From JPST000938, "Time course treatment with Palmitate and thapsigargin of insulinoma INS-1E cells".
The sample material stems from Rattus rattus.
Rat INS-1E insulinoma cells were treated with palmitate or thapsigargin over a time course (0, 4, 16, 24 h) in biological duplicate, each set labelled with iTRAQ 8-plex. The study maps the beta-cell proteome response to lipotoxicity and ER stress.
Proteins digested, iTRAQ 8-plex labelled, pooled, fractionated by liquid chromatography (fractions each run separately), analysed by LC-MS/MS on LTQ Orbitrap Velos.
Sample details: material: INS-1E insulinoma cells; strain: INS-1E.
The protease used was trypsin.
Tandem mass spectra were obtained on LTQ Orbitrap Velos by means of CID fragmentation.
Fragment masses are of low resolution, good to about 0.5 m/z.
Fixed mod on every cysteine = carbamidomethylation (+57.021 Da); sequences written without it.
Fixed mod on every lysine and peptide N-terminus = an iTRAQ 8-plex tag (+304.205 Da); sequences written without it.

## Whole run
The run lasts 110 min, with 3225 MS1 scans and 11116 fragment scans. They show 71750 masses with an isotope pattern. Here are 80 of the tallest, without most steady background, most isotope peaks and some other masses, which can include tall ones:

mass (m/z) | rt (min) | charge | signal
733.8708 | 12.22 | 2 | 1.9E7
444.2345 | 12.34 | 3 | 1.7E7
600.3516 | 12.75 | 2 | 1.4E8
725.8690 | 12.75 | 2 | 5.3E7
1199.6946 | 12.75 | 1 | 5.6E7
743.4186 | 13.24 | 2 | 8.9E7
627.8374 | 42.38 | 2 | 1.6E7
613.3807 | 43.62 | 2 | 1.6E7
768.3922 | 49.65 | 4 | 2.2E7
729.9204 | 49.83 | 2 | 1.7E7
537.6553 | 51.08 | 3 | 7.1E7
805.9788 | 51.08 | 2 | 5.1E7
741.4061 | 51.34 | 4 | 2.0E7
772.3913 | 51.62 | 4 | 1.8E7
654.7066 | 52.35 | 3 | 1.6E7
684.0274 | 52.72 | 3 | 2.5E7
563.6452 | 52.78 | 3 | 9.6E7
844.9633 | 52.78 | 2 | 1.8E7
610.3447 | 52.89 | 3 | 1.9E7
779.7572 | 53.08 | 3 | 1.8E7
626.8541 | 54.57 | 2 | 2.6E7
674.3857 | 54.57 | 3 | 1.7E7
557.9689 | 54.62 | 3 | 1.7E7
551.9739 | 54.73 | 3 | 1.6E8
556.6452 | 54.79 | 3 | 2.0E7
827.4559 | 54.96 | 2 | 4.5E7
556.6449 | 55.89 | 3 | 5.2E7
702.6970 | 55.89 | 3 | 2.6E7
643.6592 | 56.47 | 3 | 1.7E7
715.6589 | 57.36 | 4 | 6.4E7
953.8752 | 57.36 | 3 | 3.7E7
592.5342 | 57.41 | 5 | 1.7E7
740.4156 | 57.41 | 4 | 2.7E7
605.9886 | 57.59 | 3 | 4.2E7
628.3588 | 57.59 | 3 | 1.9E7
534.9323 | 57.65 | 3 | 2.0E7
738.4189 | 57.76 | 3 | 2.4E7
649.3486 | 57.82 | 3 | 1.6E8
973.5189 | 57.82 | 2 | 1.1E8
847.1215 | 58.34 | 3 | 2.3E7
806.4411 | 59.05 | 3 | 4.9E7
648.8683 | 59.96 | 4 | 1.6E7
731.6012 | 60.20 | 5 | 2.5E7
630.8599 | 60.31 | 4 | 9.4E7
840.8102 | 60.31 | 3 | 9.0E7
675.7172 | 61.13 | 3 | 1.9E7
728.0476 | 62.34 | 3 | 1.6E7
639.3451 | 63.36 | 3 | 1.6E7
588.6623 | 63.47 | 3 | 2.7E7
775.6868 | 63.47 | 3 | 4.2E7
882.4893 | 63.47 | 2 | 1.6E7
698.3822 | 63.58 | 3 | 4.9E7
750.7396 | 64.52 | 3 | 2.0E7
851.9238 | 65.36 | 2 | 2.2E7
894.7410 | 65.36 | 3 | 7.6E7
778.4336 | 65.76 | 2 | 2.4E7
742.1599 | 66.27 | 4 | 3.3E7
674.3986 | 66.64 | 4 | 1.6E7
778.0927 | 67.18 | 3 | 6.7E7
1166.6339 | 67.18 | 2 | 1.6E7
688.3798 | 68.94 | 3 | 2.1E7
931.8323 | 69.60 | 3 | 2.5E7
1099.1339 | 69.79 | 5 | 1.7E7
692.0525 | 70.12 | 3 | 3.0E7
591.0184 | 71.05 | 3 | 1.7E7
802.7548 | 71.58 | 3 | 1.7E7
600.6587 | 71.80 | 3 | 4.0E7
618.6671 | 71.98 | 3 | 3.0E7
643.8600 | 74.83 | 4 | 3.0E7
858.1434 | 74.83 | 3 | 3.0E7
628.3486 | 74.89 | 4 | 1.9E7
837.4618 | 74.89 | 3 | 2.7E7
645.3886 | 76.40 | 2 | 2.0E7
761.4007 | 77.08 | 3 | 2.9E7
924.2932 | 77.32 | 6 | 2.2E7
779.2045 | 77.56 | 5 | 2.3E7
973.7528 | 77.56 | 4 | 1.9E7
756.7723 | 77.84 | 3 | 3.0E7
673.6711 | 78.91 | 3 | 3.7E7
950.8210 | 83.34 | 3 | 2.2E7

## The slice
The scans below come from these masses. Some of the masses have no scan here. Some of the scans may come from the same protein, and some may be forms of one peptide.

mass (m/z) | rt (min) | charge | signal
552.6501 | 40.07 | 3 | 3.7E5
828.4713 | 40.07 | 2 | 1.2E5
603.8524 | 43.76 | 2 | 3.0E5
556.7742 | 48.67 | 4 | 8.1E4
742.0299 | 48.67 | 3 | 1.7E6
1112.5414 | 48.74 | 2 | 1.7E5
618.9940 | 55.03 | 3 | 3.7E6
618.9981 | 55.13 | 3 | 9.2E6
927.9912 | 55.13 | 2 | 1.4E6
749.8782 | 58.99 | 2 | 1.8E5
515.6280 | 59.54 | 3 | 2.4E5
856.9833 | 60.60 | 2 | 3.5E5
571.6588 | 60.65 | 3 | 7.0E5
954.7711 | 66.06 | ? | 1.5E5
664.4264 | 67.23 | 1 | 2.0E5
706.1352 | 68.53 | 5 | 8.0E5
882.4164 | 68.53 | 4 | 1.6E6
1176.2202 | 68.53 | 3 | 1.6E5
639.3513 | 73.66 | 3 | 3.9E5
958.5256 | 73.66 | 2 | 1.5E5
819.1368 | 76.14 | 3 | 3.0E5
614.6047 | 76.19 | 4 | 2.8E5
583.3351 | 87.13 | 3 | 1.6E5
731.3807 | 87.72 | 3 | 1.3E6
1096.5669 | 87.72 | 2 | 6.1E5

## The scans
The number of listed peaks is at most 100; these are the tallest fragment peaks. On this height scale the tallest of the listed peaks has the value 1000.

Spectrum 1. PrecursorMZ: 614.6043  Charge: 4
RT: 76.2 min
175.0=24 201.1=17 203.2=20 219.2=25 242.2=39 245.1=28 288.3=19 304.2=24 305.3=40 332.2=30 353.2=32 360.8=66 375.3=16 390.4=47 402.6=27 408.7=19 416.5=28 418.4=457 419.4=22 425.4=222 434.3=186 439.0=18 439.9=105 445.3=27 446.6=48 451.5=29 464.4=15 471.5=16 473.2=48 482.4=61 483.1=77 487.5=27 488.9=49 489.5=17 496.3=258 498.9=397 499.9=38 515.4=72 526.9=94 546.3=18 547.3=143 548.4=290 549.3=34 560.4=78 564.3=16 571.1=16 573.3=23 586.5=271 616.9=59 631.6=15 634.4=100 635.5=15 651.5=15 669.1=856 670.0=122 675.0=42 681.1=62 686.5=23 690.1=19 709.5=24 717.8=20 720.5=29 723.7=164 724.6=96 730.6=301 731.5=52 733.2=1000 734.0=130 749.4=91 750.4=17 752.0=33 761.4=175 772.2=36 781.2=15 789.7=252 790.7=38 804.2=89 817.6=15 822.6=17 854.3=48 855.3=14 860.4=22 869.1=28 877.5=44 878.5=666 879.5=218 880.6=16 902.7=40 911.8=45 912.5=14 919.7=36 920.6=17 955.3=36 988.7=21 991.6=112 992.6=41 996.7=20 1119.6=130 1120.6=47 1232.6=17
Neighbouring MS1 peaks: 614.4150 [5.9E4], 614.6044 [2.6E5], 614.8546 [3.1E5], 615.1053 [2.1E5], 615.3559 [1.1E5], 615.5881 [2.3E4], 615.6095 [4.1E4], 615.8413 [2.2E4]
What each peak is:
ion	m/z
y3 +KLR	720.5
y3(2+)	360.8
y4(2+) +E	425.4
y5 +F	996.7
y5(2+)	498.9
y6(2+) +V	548.4
y8(2+) +IQ	669.1
y9(2+) +Q	733.2
y10(2+) +I	789.7
y10(3+)	526.9
y11(2+) +E	854.3
y12(2+) +D	911.8
y13(2+) +S	955.3
b1 +E	434.3
b2 +L	547.3
b3 +S	634.4
b4 +D	749.4
b5 +E	878.5
b5(2+)	439.9
b6 +I	991.6
b6(2+)	496.3
b7 +Q	1119.6
b7(2+)	560.4
b8(2+) +I	616.9
b9(2+) +Q	681.1
b10(2+) +V	730.6
b11(2+) +F	804.2
b3+i	635.5
b4+i	750.4
b5+i	879.5
b6+i	992.6
b7+i	1120.6
Plausible peptides:
1) ELSDEIQIQVFEKLR (99%)

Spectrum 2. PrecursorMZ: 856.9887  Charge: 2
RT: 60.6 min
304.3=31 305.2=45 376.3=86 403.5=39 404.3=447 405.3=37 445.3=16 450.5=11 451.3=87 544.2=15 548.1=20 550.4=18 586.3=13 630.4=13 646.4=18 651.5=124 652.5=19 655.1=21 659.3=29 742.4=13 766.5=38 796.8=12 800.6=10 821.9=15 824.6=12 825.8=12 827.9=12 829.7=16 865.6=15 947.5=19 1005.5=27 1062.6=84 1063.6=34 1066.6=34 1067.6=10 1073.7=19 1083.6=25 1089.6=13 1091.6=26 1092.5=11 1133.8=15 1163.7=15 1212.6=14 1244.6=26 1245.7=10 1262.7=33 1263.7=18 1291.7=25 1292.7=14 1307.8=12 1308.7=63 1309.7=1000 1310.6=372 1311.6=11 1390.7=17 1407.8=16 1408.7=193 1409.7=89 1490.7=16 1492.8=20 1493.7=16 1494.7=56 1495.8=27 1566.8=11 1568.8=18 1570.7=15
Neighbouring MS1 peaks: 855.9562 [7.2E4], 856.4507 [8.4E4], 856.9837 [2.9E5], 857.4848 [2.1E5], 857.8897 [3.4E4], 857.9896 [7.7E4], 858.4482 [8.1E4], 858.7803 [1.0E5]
What each peak is:
ion	m/z
y1 +K	451.3
y2 +V	550.4
y3 +T	651.5
y4 +D	766.5
y6 +W[+31.9898]V	1083.6
y8 +PE	1309.7
b1 +V	404.3
b5	947.5
b6 +D	1062.6
b8 +TV	1262.7
y6-17	1066.6
y8-18	1291.7
b8-18	1244.6
a1	376.3
b1+i	405.3
y3+i	652.5
b6+i	1063.6
y6-17+i	1067.6
b8-18+i	1245.7
b8+i	1263.7
y8+i	1310.6
Plausible peptides:
1) VPEW[+31.9898]VDTVK (90%)

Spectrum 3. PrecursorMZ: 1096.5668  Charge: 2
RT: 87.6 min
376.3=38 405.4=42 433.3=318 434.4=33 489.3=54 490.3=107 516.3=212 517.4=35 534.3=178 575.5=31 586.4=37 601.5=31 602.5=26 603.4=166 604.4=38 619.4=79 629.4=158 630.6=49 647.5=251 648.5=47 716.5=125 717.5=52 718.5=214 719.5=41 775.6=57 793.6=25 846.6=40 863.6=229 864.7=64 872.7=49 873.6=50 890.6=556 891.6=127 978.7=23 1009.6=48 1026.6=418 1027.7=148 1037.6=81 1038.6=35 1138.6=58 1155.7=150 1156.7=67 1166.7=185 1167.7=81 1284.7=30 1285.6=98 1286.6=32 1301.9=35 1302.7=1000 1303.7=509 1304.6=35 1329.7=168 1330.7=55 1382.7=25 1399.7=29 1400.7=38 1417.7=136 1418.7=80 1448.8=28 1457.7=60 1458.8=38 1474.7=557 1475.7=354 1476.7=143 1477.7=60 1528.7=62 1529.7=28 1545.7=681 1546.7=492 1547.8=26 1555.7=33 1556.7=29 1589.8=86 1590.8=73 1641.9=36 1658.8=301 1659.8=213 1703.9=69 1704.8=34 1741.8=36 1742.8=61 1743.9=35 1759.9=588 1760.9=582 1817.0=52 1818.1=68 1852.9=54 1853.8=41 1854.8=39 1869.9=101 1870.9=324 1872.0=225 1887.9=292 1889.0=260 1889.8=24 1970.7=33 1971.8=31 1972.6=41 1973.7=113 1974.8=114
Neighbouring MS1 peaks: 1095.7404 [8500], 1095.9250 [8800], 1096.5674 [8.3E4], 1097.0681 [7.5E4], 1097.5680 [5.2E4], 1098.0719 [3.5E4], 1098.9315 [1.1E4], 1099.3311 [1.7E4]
What each peak is:
ion	m/z
y3 +NSR	376.3
y4 +L	489.3
y5 +N	603.4
y6 +L	716.5
y7 +F	863.6
y8 +Y	1026.6
y9 +E	1155.7
y10 +F	1302.7
y11 +D	1417.7
y12 +G	1474.7
y13 +A	1545.7
y14 +I	1658.8
y15 +T	1759.9
b1 +Q	433.3
b2 +T	534.3
b3 +I	647.5
b4 +A	718.5
b5 +G	775.6
b6 +D	890.6
b7 +F	1037.6
b8 +E	1166.7
b9 +Y	1329.7
b11 +FL	1589.8
b12 +N	1703.9
b13 +L	1817.0
y5-17	586.4
y10-18	1284.7
y10-17	1285.6
y11-18	1399.7
y11-17	1400.7
y12-17	1457.7
y13-17	1528.7
y14-17	1641.9
y15-18	1741.8
y15-17	1742.8
b2-18	516.3
b3-18	629.4
b6-17	873.6
a1	405.4
a3	619.4
a10	1448.8
b1+i	434.4
y5+i	604.4
b3-18+i	630.6
b3+i	648.5
y6+i	717.5
b4+i	719.5
y7+i	864.7
b6+i	891.6
y8+i	1027.7
b7+i	1038.6
y9+i	1156.7
b8+i	1167.7
y10-17+i	1286.6
y10+i	1303.7
b9+i	1330.7
y11+i	1418.7
y12+i	1475.7
y13-17+i	1529.7
y13+i	1546.7
b11+i	1590.8
y14+i	1659.8
b12+i	1704.8
y15-17+i	1743.9
y15+i	1760.9
b13+i	1818.1
Plausible peptides:
1) QTIAGDFEYFLNLNSR (99%)

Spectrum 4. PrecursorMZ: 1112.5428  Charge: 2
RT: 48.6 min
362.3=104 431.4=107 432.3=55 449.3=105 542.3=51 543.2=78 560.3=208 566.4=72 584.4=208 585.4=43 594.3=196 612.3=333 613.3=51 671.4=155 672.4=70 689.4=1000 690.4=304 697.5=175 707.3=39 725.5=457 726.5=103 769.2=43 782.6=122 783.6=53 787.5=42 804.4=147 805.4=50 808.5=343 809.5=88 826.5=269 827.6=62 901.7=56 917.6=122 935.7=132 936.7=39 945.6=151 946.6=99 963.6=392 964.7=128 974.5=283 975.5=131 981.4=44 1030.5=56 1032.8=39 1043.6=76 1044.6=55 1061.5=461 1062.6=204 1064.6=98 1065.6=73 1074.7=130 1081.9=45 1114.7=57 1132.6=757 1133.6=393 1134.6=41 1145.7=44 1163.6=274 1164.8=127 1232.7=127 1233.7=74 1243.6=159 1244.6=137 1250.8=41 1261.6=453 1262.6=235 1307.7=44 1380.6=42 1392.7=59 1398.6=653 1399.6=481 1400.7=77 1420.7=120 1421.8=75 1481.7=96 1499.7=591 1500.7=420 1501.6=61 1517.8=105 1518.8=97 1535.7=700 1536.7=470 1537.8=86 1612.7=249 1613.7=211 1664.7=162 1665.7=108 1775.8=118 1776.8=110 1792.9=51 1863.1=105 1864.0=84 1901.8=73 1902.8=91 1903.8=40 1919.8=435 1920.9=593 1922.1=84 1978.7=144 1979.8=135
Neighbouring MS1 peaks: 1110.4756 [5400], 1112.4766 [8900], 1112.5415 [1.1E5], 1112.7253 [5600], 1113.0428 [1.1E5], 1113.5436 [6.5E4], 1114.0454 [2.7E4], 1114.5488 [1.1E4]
What each peak is:
ion	m/z
y5	560.3
y6 +E	689.4
y7 +D	804.4
y8 +L	917.6
y9 +G	974.5
y10 +S	1061.5
y11 +A	1132.6
y12 +E	1261.6
y13 +H	1398.6
y14 +T	1499.7
y15 +L	1612.7
y16 +Y	1775.8
y17 +S	1863.1
b1 +G	362.3
b2 +S	449.3
b3 +Y	612.3
b4 +L	725.5
b5 +T	826.5
b6 +H	963.6
b8 +EA	1163.6
b9 +S	1250.8
b10 +G	1307.7
b11 +L	1420.7
b12 +D	1535.7
b13 +E	1664.7
b14 +Q	1792.9
y5-18	542.3
y5-17	543.2
y6-18	671.4
y10-18	1043.6
y11-18	1114.7
y12-18	1243.6
y13-18	1380.6
y14-18	1481.7
b2-18	431.4
b3-18	594.3
b4-18	707.3
b5-18	808.5
b6-18	945.6
b7-18	1074.7
b8-18	1145.7
b9-18	1232.7
b12-18	1517.8
a3	584.4
a4	697.5
a7	1064.6
a11	1392.7
b3+i	613.3
y6+i	690.4
b4+i	726.5
y7+i	805.4
b5-18+i	809.5
b5+i	827.6
b6-18+i	946.6
b6+i	964.7
y9+i	975.5
y10+i	1062.6
y11+i	1133.6
b8+i	1164.8
b9-18+i	1233.7
y12+i	1262.6
y13+i	1399.6
b11+i	1421.8
y14+i	1500.7
b12-18+i	1518.8
b12+i	1536.7
y15+i	1613.7
b13+i	1665.7
y16+i	1776.8
y17+i	1864.0
Plausible peptides:
1) GSYLTHEASGLDEQGEAR (99%)

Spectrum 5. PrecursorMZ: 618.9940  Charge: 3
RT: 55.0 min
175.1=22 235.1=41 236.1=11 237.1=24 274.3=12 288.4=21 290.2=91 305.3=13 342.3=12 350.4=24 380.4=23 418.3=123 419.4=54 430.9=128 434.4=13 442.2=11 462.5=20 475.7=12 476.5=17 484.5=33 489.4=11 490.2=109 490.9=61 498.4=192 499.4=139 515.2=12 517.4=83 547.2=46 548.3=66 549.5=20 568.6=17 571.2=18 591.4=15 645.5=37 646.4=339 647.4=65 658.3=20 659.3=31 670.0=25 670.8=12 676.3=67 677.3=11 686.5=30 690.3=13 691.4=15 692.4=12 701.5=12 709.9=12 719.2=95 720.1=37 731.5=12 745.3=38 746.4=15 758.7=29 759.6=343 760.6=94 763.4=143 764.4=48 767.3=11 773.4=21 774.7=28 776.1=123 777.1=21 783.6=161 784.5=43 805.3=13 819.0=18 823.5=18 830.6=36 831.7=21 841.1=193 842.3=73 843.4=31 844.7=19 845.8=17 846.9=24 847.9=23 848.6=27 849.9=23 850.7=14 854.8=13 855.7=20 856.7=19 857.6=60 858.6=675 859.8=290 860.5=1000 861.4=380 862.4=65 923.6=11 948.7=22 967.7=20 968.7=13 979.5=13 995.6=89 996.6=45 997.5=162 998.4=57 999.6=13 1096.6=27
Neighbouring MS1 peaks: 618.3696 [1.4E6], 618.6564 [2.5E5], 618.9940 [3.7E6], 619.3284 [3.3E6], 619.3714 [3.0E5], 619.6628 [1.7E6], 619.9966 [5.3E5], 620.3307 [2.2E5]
What each peak is:
ion	m/z
y1 +R	175.1
y2 +D	290.2
y4 +EE	548.3
y5 +Q	676.3
y6 +S	763.4
y7 +P	860.5
y7(2+)	430.9
y8 +H	997.5
y9 +V	1096.6
y11(2+) +EI	670.0
b1 +L	418.3
b2 +V	517.4
b3 +E	646.4
b4 +I	759.6
b5 +V	858.6
b6 +H	995.6
b6(2+)	498.4
b11(2+)	783.6
b12(2+) +D	841.1
y5-18	658.3
y5-17	659.3
y6-18	745.3
a5	830.6
b10(2+) or y12(2+)	719.2
y4+i	549.5
b3+i	647.4
y5+i	677.3
y6-18+i	746.4
b4+i	760.6
y6+i	764.4
b5+i	859.8
y7+i	861.4
b6+i	996.6
y8+i	998.4
Plausible peptides:
1) LVEIVHPSQEEDR (90%)

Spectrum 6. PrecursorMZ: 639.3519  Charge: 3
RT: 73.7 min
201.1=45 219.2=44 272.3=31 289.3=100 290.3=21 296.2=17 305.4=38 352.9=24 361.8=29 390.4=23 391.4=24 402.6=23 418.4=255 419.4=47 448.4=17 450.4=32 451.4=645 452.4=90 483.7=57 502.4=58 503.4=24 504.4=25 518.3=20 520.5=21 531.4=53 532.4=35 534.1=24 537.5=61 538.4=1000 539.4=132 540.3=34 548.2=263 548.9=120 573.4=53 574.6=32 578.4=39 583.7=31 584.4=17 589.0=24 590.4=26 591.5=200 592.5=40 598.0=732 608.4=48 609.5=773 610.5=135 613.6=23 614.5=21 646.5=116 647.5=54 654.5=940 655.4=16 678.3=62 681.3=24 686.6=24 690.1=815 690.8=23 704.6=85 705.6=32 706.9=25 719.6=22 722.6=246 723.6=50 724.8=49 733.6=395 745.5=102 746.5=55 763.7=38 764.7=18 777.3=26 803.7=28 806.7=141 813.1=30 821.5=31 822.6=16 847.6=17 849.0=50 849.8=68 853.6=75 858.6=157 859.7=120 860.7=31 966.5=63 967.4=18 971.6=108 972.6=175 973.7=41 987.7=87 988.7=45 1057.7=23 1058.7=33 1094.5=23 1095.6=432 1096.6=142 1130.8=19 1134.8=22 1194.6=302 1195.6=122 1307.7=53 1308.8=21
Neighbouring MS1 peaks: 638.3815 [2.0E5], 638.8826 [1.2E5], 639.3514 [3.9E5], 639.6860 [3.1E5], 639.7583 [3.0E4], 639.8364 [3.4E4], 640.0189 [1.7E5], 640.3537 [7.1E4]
What each peak is:
ion	m/z
y1 +K	451.4
y2 +S	538.4
y3 +A	609.5
y4 +L	722.6
y4(2+)	361.8
y5 +V	821.5
b1 +I	418.4
b2 +C	578.4
b4 +CD	853.6
b5 +L	966.5
b6 +E	1095.6
b6(2+)	548.2
b7 +V	1194.6
b7(2+)	598.0
b8 +L	1307.7
b8(2+)	654.5
b9(2+) +A	690.1
b10(2+) +S	733.6
y2-18	520.5
y3-18	591.5
y4-18	704.6
a1	390.4
b1+i	419.4
y1+i	452.4
y2+i	539.4
y3+i	610.5
y4+i	723.6
y5+i	822.6
b5+i	967.4
b6+i	1096.6
b7+i	1195.6
b8+i	1308.8
Plausible peptides:
1) ICCDLEVLASK (99%)

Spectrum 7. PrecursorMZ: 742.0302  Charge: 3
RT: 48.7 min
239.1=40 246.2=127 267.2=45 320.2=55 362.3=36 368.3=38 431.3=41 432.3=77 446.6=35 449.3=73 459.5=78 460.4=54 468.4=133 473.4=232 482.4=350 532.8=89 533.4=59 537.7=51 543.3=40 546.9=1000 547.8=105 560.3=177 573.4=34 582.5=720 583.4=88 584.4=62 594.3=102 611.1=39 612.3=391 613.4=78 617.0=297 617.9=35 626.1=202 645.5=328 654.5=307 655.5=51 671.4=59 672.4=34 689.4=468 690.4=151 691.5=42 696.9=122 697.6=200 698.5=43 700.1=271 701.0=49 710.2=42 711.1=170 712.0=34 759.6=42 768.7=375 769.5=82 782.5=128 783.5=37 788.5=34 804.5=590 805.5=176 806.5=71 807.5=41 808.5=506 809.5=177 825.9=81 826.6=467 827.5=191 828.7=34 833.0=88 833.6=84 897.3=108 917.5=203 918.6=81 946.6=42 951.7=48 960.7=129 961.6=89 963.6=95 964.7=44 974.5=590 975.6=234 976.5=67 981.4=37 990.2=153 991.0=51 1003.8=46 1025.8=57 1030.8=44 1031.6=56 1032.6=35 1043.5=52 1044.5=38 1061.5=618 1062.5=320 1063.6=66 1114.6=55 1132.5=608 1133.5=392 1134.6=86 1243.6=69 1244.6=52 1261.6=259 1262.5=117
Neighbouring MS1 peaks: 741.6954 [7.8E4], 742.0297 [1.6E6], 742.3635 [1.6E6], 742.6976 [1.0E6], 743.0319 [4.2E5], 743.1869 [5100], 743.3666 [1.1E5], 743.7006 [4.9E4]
Same neutral mass as scan 4, in a different charge state and at about the same time. Recurring here: that scan's y5, y6, y7, y8, y9, y10, y11 and y12.
What each peak is:
ion	m/z
y2 +AR	246.2
y4 +GE	432.3
y5 +Q	560.3
y6 +E	689.4
y7 +D	804.5
y8 +L	917.5
y9 +G	974.5
y10 +S	1061.5
y11 +A	1132.5
y12 +E	1261.6
y13(2+) +H	700.1
b1 +G	362.3
b2 +S	449.3
b3 +Y	612.3
b5 +LT	826.6
b6 +H	963.6
b6(2+)	482.4
b7(2+) +E	546.9
b8(2+) +A	582.5
b9(2+) +S	626.1
b10(2+) +G	654.5
b11(2+) +L	711.1
b12(2+) +D	768.7
b13(2+) +E	833.0
b14(2+) +Q	897.3
b16(2+) +GE	990.2
y5-17	543.3
y6-18	671.4
y11-18	1114.6
y12-18	1243.6
b2-18	431.3
b3-18	594.3
b5-18	808.5
b9-18(2+)	617.0
b10-18(2+)	645.5
b3+i	613.4
y6+i	690.4
y7+i	805.5
b5-18+i	809.5
b5+i	827.5
y8+i	918.6
b6+i	964.7
y9+i	975.6
y10+i	1062.5
y11+i	1133.5
y12+i	1262.5
Plausible peptides:
1) GSYLTHEASGLDEQGEAR (99%)

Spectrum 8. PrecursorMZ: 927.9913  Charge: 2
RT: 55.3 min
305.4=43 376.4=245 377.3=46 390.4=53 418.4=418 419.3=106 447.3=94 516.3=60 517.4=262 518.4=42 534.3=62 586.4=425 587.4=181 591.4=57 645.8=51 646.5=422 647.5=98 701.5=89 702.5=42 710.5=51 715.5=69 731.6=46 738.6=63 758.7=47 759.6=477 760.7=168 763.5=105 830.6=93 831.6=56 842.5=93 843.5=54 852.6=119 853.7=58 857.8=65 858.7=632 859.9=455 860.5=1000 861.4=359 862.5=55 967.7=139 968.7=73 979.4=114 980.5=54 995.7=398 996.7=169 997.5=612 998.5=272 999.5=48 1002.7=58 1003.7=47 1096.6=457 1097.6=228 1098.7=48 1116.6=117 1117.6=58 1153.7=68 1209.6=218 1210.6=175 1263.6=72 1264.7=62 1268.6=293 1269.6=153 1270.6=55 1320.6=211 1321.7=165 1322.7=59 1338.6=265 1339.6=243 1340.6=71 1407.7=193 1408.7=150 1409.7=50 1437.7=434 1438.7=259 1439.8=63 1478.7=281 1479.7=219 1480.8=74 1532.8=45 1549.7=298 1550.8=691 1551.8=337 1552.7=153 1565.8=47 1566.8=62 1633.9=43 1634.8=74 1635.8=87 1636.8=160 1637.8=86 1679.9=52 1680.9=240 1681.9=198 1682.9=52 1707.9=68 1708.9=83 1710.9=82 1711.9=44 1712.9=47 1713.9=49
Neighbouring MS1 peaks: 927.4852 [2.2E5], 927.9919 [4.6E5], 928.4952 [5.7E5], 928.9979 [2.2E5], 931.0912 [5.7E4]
Same neutral mass as scan 5, in a different charge state and at about the same time. Recurring here: scan 5's b3, b4, b5, b6, y6, y7, y8 and y9.
What each peak is:
ion	m/z
y6	763.5
y7 +P	860.5
y8 +H	997.5
y9 +V	1096.6
y10 +I	1209.6
y11 +E	1338.6
y12 +V	1437.7
b1 +L	418.4
b2 +V	517.4
b3 +E	646.5
b4 +I	759.6
b5 +V	858.7
b6 +H	995.7
b11	1565.8
b12 +D	1680.9
y7-18	842.5
y8-18	979.4
y11-18	1320.6
a1	390.4
a4	731.6
a5	830.6
a6	967.7
b2+i	518.4
b3+i	647.5
b4+i	760.7
y7+i	861.4
b6+i	996.7
y8+i	998.5
y9+i	1097.6
y10+i	1210.6
y11+i	1339.6
y12+i	1438.7
b12+i	1681.9
Plausible peptides:
1) LVEIVHPSQEEDR (99%)

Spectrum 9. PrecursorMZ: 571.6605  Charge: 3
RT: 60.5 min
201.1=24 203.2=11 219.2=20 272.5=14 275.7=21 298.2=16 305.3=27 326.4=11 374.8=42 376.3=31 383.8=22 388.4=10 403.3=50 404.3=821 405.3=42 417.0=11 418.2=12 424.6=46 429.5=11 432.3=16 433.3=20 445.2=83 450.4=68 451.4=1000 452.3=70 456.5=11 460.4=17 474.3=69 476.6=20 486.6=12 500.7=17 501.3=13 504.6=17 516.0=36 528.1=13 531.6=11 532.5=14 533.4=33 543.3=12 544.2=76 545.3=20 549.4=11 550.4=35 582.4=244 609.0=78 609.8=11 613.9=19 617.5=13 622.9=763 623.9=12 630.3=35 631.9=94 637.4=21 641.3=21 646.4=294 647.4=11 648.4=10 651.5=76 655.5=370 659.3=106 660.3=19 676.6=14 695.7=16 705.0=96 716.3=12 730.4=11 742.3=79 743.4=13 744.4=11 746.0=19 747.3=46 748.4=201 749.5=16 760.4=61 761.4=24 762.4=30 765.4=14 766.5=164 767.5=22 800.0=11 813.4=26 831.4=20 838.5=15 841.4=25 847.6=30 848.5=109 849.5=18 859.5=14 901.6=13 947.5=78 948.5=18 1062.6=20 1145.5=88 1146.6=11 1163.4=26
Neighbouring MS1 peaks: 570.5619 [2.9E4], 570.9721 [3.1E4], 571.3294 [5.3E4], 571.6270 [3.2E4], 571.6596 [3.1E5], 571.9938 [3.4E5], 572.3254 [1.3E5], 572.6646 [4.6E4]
The same neutral mass as scan 2, in a different charge state and at about the same time. Recurring here: that scan's b1, b5, y1, y2, y3 and y4.
What each peak is:
ion	m/z
y1 +K	451.4
y2 +V	550.4
y2(2+)	275.7
y3 +T	651.5
y4 +D	766.5
y4(2+)	383.8
y8(2+)	655.5
b1 +V	404.3
b3 +PE	630.3
b4 +W[+31.9898]	848.5
b5 +V	947.5
b5(2+)	474.3
b7(2+) +DT	582.4
b8(2+) +V	631.9
y4-18(2+)	374.8
y5-18	847.6
y8-18(2+)	646.4
b7-18	1145.5
b8-18(2+)	622.9
a1	376.3
b1+i	405.3
y1+i	452.3
y4+i	767.5
b4+i	849.5
b5+i	948.5
b7-18+i	1146.6
Plausible peptides:
1) VPEW[+31.9898]VDTVK (90%)

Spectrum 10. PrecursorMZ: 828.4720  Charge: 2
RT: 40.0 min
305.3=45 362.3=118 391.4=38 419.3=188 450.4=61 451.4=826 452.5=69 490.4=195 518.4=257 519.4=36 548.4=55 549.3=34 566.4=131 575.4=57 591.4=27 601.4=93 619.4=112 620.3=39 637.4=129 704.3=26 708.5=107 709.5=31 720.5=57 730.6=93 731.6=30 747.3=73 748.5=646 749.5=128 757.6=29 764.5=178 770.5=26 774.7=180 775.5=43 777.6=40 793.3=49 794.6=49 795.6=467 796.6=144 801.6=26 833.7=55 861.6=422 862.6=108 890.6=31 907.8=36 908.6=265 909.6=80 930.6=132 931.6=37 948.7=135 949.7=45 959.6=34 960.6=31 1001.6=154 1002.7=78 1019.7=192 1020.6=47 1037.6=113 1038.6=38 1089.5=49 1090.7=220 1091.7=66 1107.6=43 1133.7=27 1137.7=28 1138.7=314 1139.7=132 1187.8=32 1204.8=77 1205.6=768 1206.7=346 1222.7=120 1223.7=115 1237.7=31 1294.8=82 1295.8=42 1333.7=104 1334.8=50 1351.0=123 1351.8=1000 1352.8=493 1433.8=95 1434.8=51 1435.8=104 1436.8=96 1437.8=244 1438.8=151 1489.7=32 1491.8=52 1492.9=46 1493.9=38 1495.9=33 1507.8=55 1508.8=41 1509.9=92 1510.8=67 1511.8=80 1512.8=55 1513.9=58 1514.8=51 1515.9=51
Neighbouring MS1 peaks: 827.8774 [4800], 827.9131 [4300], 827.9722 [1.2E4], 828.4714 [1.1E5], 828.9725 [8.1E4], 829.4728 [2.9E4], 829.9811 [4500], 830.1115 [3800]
What each peak is:
ion	m/z
y1 +K	451.4
y2 +D	566.4
y3 +A	637.4
y4 +A	708.5
y5 +S	795.6
y6 +I	908.6
y7 +E	1037.6
y8 +T	1138.7
y9 +V	1237.7
y10 +G	1294.8
b1 +G	362.3
b2 +G	419.3
b3 +V	518.4
b4 +T	619.4
b5 +E	748.5
b6 +I	861.6
b7 +S	948.7
b8 +A	1019.7
b9 +A	1090.7
b10 +D	1205.6
y2-18	548.4
y5-18	777.6
y6-18	890.6
b4-18	601.4
b5-18	730.6
b7-18	930.6
b8-18	1001.6
b10-18	1187.8
a2	391.4
a3	490.4
a4	591.4
a5	720.5
y1+i	452.5
b4+i	620.3
y4+i	709.5
b5-18+i	731.6
b5+i	749.5
y5+i	796.6
b6+i	862.6
y6+i	909.6
b7-18+i	931.6
b7+i	949.7
b8-18+i	1002.7
y7+i	1038.6
b9+i	1091.7
y8+i	1139.7
b10+i	1206.7
y10+i	1295.8
Plausible peptides:
1) GGVTEISAADK (99%)

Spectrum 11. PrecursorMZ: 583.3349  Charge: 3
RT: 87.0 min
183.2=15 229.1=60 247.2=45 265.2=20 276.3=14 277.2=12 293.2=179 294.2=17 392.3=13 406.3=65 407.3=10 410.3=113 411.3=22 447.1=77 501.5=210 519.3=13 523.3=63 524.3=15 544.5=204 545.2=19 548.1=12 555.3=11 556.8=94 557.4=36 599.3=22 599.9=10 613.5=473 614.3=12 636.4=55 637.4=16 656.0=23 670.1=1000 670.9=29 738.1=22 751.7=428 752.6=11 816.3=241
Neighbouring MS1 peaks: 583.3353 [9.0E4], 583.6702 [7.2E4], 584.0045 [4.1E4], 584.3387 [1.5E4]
What each peak is:
ion	m/z
y2 +EV	247.2
y3 +Y	410.3
y4 +L	523.3
b7(2+)	556.8
b8(2+) +I	613.5
b9(2+) +L	670.1
b10(2+) +Y	751.7
b11(2+) +E	816.3
y2-18	229.1
y3+i	411.3
y4+i	524.3
Plausible peptides:
1) IHVDFPVILYEV (99%)

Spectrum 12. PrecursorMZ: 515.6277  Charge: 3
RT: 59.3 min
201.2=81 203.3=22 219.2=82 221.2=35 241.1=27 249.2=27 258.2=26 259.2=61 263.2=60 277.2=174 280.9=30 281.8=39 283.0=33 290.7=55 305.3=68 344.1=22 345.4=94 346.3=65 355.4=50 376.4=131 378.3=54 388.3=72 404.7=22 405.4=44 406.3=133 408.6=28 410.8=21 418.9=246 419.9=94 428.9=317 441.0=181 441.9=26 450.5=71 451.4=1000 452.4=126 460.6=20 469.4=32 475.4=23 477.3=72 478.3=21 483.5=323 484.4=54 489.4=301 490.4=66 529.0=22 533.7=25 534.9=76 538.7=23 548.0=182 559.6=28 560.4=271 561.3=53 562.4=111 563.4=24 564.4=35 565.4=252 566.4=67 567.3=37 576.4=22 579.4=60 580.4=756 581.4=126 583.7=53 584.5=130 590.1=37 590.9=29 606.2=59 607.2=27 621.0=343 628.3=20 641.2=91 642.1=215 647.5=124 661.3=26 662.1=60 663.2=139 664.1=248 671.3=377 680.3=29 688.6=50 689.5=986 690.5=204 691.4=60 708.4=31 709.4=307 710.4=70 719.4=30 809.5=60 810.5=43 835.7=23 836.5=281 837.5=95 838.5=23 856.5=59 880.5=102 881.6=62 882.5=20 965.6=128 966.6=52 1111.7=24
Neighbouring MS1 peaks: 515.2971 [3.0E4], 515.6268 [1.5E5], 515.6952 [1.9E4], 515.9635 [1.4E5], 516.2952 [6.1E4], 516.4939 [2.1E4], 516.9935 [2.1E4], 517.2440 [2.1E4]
What each peak is:
ion	m/z
y1 +K	451.4
y2 +E	580.4
y3 +E	709.4
y4 +F	856.5
y4(2+)	428.9
y6(2+) +AE	529.0
b1 +A	376.4
b2 +L	489.4
b3 +A	560.4
b4 +E	689.5
b4(2+)	345.4
b5 +F	836.5
b5(2+)	418.9
b6 +E	965.6
b6(2+)	483.5
b7(2+) +E	548.0
y2-18	562.4
y1+i	452.4
b2+i	490.4
b3+i	561.3
y2+i	581.4
b4+i	690.5
y3+i	710.4
b5+i	837.5
b6+i	966.6
Plausible peptides:
1) ALAEFEEK (99%)

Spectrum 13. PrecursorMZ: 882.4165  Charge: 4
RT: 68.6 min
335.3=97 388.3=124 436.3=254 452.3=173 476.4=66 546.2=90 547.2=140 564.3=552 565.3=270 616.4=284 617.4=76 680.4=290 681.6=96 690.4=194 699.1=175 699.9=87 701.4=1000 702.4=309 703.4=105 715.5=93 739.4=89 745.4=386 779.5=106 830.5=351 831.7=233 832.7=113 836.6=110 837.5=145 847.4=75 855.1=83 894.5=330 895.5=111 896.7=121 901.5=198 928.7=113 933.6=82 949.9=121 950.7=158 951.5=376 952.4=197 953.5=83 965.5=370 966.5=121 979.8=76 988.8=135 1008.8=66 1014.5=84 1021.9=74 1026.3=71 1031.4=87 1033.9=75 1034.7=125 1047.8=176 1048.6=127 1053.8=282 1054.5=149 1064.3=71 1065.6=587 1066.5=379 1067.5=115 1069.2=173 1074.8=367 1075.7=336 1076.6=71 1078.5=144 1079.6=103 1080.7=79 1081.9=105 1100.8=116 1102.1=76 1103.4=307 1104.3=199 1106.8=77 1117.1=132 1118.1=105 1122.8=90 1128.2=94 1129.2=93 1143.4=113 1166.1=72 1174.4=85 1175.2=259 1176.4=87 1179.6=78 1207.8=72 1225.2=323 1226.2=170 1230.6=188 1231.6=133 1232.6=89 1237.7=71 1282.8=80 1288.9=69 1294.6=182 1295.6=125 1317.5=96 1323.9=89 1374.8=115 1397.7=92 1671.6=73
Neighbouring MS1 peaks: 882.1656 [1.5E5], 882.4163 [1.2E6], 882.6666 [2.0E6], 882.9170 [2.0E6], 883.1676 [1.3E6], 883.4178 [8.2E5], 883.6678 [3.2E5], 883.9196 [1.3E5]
What each peak is:
ion	m/z
y2 +CR	335.3
y3 +T	436.3
y4 +Q	564.3
y5 +H	701.4
y7 +SY	951.5
y7(2+)	476.4
y8 +N	1065.6
y10(2+) +W[+31.9898]L	699.1
y12(2+) +CD	836.6
y14(2+) +KE	1117.1
y14(3+)	745.4
y16(2+) +TD	1225.2
y18(2+) +AL	1317.5
y19(2+) +D	1374.8
b1 +M[+15.9949]	452.3
b3 +ID	680.4
b4 +V	779.5
b5 +D	894.5
b6 +A	965.5
b7 +L	1078.5
b8 +T	1179.6
b9 +D	1294.6
b11(2+) +KE	928.7
b12(2+) +C	1008.8
b14(2+) +DW[+31.9898]	1175.2
b16(2+) +LN	1288.9
y6-17	847.4
y17(3+) or b10-18(2+)	855.1
b3+i	681.6
y5+i	702.4
b5+i	895.5
y7+i	952.4
b6+i	966.5
y8+i	1066.5
b7+i	1079.6
b9+i	1295.6
Plausible peptides:
1) M[+15.9949]IDVDALTDKECDW[+31.9898]LNSYHQTCR (85%)

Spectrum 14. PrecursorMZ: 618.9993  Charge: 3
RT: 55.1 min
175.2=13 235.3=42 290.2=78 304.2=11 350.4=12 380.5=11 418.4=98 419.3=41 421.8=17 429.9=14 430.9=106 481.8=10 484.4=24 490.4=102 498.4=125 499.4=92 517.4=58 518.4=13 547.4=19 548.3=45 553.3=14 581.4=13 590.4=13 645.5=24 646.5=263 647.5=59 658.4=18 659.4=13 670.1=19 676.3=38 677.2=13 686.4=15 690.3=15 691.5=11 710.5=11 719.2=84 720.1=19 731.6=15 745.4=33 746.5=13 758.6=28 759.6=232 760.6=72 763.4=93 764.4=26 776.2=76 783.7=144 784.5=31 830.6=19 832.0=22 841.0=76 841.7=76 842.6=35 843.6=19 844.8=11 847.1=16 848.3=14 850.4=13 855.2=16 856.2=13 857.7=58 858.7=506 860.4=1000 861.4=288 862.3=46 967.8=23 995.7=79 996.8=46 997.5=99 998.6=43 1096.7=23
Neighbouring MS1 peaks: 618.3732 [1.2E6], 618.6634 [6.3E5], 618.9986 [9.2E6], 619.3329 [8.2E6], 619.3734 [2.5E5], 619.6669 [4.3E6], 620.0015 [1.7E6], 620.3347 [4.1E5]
The same neutral mass as scan 8, at another charge and at about the same time. Recurring here: scan 8's b3, b4, b5, b6, y6, y7, y8 and y9.
What each peak is:
ion	m/z
y2 +DR	290.2
y4 +EE	548.3
y5 +Q	676.3
y6 +S	763.4
y7 +P	860.4
y7(2+)	430.9
y8 +H	997.5
y9 +V	1096.7
b1 +L	418.4
b2 +V	517.4
b3 +E	646.5
b4 +I	759.6
b5 +V	858.7
b6 +H	995.7
b6(2+)	498.4
b10(2+)	719.2
b11(2+) +E	783.7
b12(2+) +D	841.0
y6-18	745.4
y8-18(2+)	490.4
b9-18(2+)	645.5
b12-18(2+)	832.0
b2+i	518.4
b3+i	647.5
y5+i	677.2
y6-18+i	746.5
b4+i	760.6
y6+i	764.4
y7+i	861.4
b6+i	996.8
y8+i	998.6
Plausible peptides:
1) LVEIVHPSQEEDR (99%)

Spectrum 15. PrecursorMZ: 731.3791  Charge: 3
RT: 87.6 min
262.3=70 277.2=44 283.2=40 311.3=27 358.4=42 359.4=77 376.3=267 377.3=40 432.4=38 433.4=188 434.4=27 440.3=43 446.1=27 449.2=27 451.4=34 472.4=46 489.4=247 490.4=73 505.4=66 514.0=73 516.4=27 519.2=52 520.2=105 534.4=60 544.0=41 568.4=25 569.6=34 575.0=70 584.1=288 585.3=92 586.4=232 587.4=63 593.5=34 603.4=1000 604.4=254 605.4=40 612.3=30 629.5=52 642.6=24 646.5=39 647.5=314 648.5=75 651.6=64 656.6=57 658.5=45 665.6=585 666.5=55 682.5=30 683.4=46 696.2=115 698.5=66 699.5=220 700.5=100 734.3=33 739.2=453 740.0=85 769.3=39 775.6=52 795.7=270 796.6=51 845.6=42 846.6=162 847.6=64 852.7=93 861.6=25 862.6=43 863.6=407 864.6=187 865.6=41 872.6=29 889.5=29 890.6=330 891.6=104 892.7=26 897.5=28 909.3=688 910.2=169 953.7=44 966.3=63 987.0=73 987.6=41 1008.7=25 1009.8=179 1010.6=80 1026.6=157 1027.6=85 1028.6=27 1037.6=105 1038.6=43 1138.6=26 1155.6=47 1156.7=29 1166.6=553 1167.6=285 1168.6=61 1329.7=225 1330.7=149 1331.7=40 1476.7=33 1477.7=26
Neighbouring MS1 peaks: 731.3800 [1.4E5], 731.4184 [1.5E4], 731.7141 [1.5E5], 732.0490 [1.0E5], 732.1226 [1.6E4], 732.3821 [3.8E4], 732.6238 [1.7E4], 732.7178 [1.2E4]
The same neutral mass as scan 3, in a different charge state and at about the same time. Shared peaks include that scan's b8, b9, y3, y4, y5, y7, y8 and y9.
What each peak is:
ion	m/z
y2 +SR	262.3
y3 +N	376.3
y4 +L	489.4
y5 +N	603.4
y7 +FL	863.6
y8 +Y	1026.6
y8(2+)	514.0
y9 +E	1155.6
b1 +Q	433.4
b2 +T	534.4
b3 +I	647.5
b5 +AG	775.6
b6 +D	890.6
b7 +F	1037.6
b8 +E	1166.6
b8(2+)	584.1
b9 +Y	1329.7
b9(2+)	665.6
b10(2+) +F	739.2
b11(2+) +L	795.7
b12(2+) +N	852.7
b13(2+) +L	909.3
b15(2+) +NS	1009.8
y4-17	472.4
y5-17	586.4
y6-18	698.5
y6-17	699.5
y7-18	845.6
y7-17	846.6
b2-18	516.4
b3-18	629.5
y3+i	377.3
b1+i	434.4
y4+i	490.4
y5-17+i	587.4
y5+i	604.4
b3+i	648.5
y7-17+i	847.6
y7+i	864.6
b6+i	891.6
y8+i	1027.6
b7+i	1038.6
y9+i	1156.7
b8+i	1167.6
b9+i	1330.7
Plausible peptides:
1) QTIAGDFEYFLNLNSR (99%)

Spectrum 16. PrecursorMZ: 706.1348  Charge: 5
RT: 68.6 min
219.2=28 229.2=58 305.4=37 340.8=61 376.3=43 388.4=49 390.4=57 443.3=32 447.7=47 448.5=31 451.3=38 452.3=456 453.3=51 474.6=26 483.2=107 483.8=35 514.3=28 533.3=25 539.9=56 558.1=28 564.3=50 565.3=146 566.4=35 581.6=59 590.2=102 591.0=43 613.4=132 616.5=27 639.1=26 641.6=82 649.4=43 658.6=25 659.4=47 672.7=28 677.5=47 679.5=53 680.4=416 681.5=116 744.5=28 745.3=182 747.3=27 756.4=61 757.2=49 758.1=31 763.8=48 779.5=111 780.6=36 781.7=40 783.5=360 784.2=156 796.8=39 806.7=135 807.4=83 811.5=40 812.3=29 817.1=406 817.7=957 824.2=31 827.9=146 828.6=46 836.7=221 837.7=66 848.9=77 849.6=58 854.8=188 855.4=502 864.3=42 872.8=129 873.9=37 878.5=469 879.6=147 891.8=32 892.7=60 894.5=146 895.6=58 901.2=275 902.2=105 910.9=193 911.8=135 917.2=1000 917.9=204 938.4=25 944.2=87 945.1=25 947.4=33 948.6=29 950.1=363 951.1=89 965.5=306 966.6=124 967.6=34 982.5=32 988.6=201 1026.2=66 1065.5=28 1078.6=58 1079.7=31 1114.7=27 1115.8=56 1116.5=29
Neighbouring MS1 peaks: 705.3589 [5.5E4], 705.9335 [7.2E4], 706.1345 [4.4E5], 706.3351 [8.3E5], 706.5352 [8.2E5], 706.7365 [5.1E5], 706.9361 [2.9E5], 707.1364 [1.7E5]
The same neutral mass as scan 13, at another charge and at about the same time. The peaks in common include that scan's b4, b5, b6, b7, y4, y8, y12(2+) and y14(3+).
What each peak is:
ion	m/z
y4	564.3
y8	1065.5
y11(2+) +DW[+31.9898]L	756.4
y12(2+) +C	836.7
y13(2+) +E	901.2
y14(3+) +K	745.3
y15(3+) +D	783.5
y16(3+) +T	817.1
y18(3+) +AL	878.5
y19(3+) +D	917.2
y20(3+) +V	950.1
b1 +M[+15.9949]	452.3
b2 +I	565.3
b3 +D	680.4
b4 +V	779.5
b5 +D	894.5
b6 +A	965.5
b7 +L	1078.6
b19(3+) or y21(3+)	988.6
b1+i	453.3
b2+i	566.4
b3+i	681.5
b4+i	780.6
b5+i	895.6
b6+i	966.6
b7+i	1079.7
Plausible peptides:
1) M[+15.9949]IDVDALTDKECDW[+31.9898]LNSYHQTCR (85%)

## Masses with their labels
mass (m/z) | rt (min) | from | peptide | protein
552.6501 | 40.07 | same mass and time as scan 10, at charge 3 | GGVTEISAADK | Xpnpep1
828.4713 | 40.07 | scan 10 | GGVTEISAADK | Xpnpep1
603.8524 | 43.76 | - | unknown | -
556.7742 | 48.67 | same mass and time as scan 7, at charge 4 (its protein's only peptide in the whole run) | GSYLTHEASGLDEQGEAR | Cadm4 (rests on one peptide)
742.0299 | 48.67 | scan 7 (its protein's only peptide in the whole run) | GSYLTHEASGLDEQGEAR | Cadm4 (rests on one peptide)
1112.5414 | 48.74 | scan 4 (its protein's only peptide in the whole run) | GSYLTHEASGLDEQGEAR | Cadm4 (rests on one peptide)
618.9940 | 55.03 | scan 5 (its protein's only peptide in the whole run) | LVEIVHPSQEEDR | Ppp6r3 (rests on one peptide)
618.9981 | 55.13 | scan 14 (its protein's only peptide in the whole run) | LVEIVHPSQEEDR | Ppp6r3 (rests on one peptide)
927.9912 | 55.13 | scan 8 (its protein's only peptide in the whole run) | LVEIVHPSQEEDR | Ppp6r3 (rests on one peptide)
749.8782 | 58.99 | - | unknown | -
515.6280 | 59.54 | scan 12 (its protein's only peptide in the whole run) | ALAEFEEK | Fam133b (rests on one peptide)
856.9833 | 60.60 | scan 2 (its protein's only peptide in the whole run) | VPEW[+31.9898]VDTVK | Rps19 (rests on one peptide)
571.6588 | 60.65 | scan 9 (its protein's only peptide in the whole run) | VPEW[+31.9898]VDTVK | Rps19 (rests on one peptide)
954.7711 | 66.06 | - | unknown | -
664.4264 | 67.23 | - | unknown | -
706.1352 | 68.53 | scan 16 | M[+15.9949]IDVDALTDKECDW[+31.9898]LNSYHQTCR | Xpnpep1
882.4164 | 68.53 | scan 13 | M[+15.9949]IDVDALTDKECDW[+31.9898]LNSYHQTCR | Xpnpep1
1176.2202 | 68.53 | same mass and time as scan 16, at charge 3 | M[+15.9949]IDVDALTDKECDW[+31.9898]LNSYHQTCR | Xpnpep1
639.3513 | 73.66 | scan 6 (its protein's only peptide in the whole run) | ICCDLEVLASK | Pccb (rests on one peptide)
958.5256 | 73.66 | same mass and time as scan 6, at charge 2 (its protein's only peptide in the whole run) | ICCDLEVLASK | Pccb (rests on one peptide)
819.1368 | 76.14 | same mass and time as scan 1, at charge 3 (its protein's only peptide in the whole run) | ELSDEIQIQVFEKLR | Nup210 (rests on one peptide)
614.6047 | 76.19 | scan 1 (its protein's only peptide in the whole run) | ELSDEIQIQVFEKLR | Nup210 (rests on one peptide)
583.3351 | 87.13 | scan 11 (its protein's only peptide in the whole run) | IHVDFPVILYEV | Tusc2 (rests on one peptide)
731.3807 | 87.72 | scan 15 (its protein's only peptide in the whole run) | QTIAGDFEYFLNLNSR | Cul3 (rests on one peptide)
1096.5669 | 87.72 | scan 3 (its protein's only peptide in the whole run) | QTIAGDFEYFLNLNSR | Cul3 (rests on one peptide)

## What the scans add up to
- Scans 10, 13 and 16: 2 peptides of Xaa-Pro aminopeptidase 1 (Xpnpep1, O54975, Rattus norvegicus). These scans cover residues 355-365 and 571-593 of its 623 residues.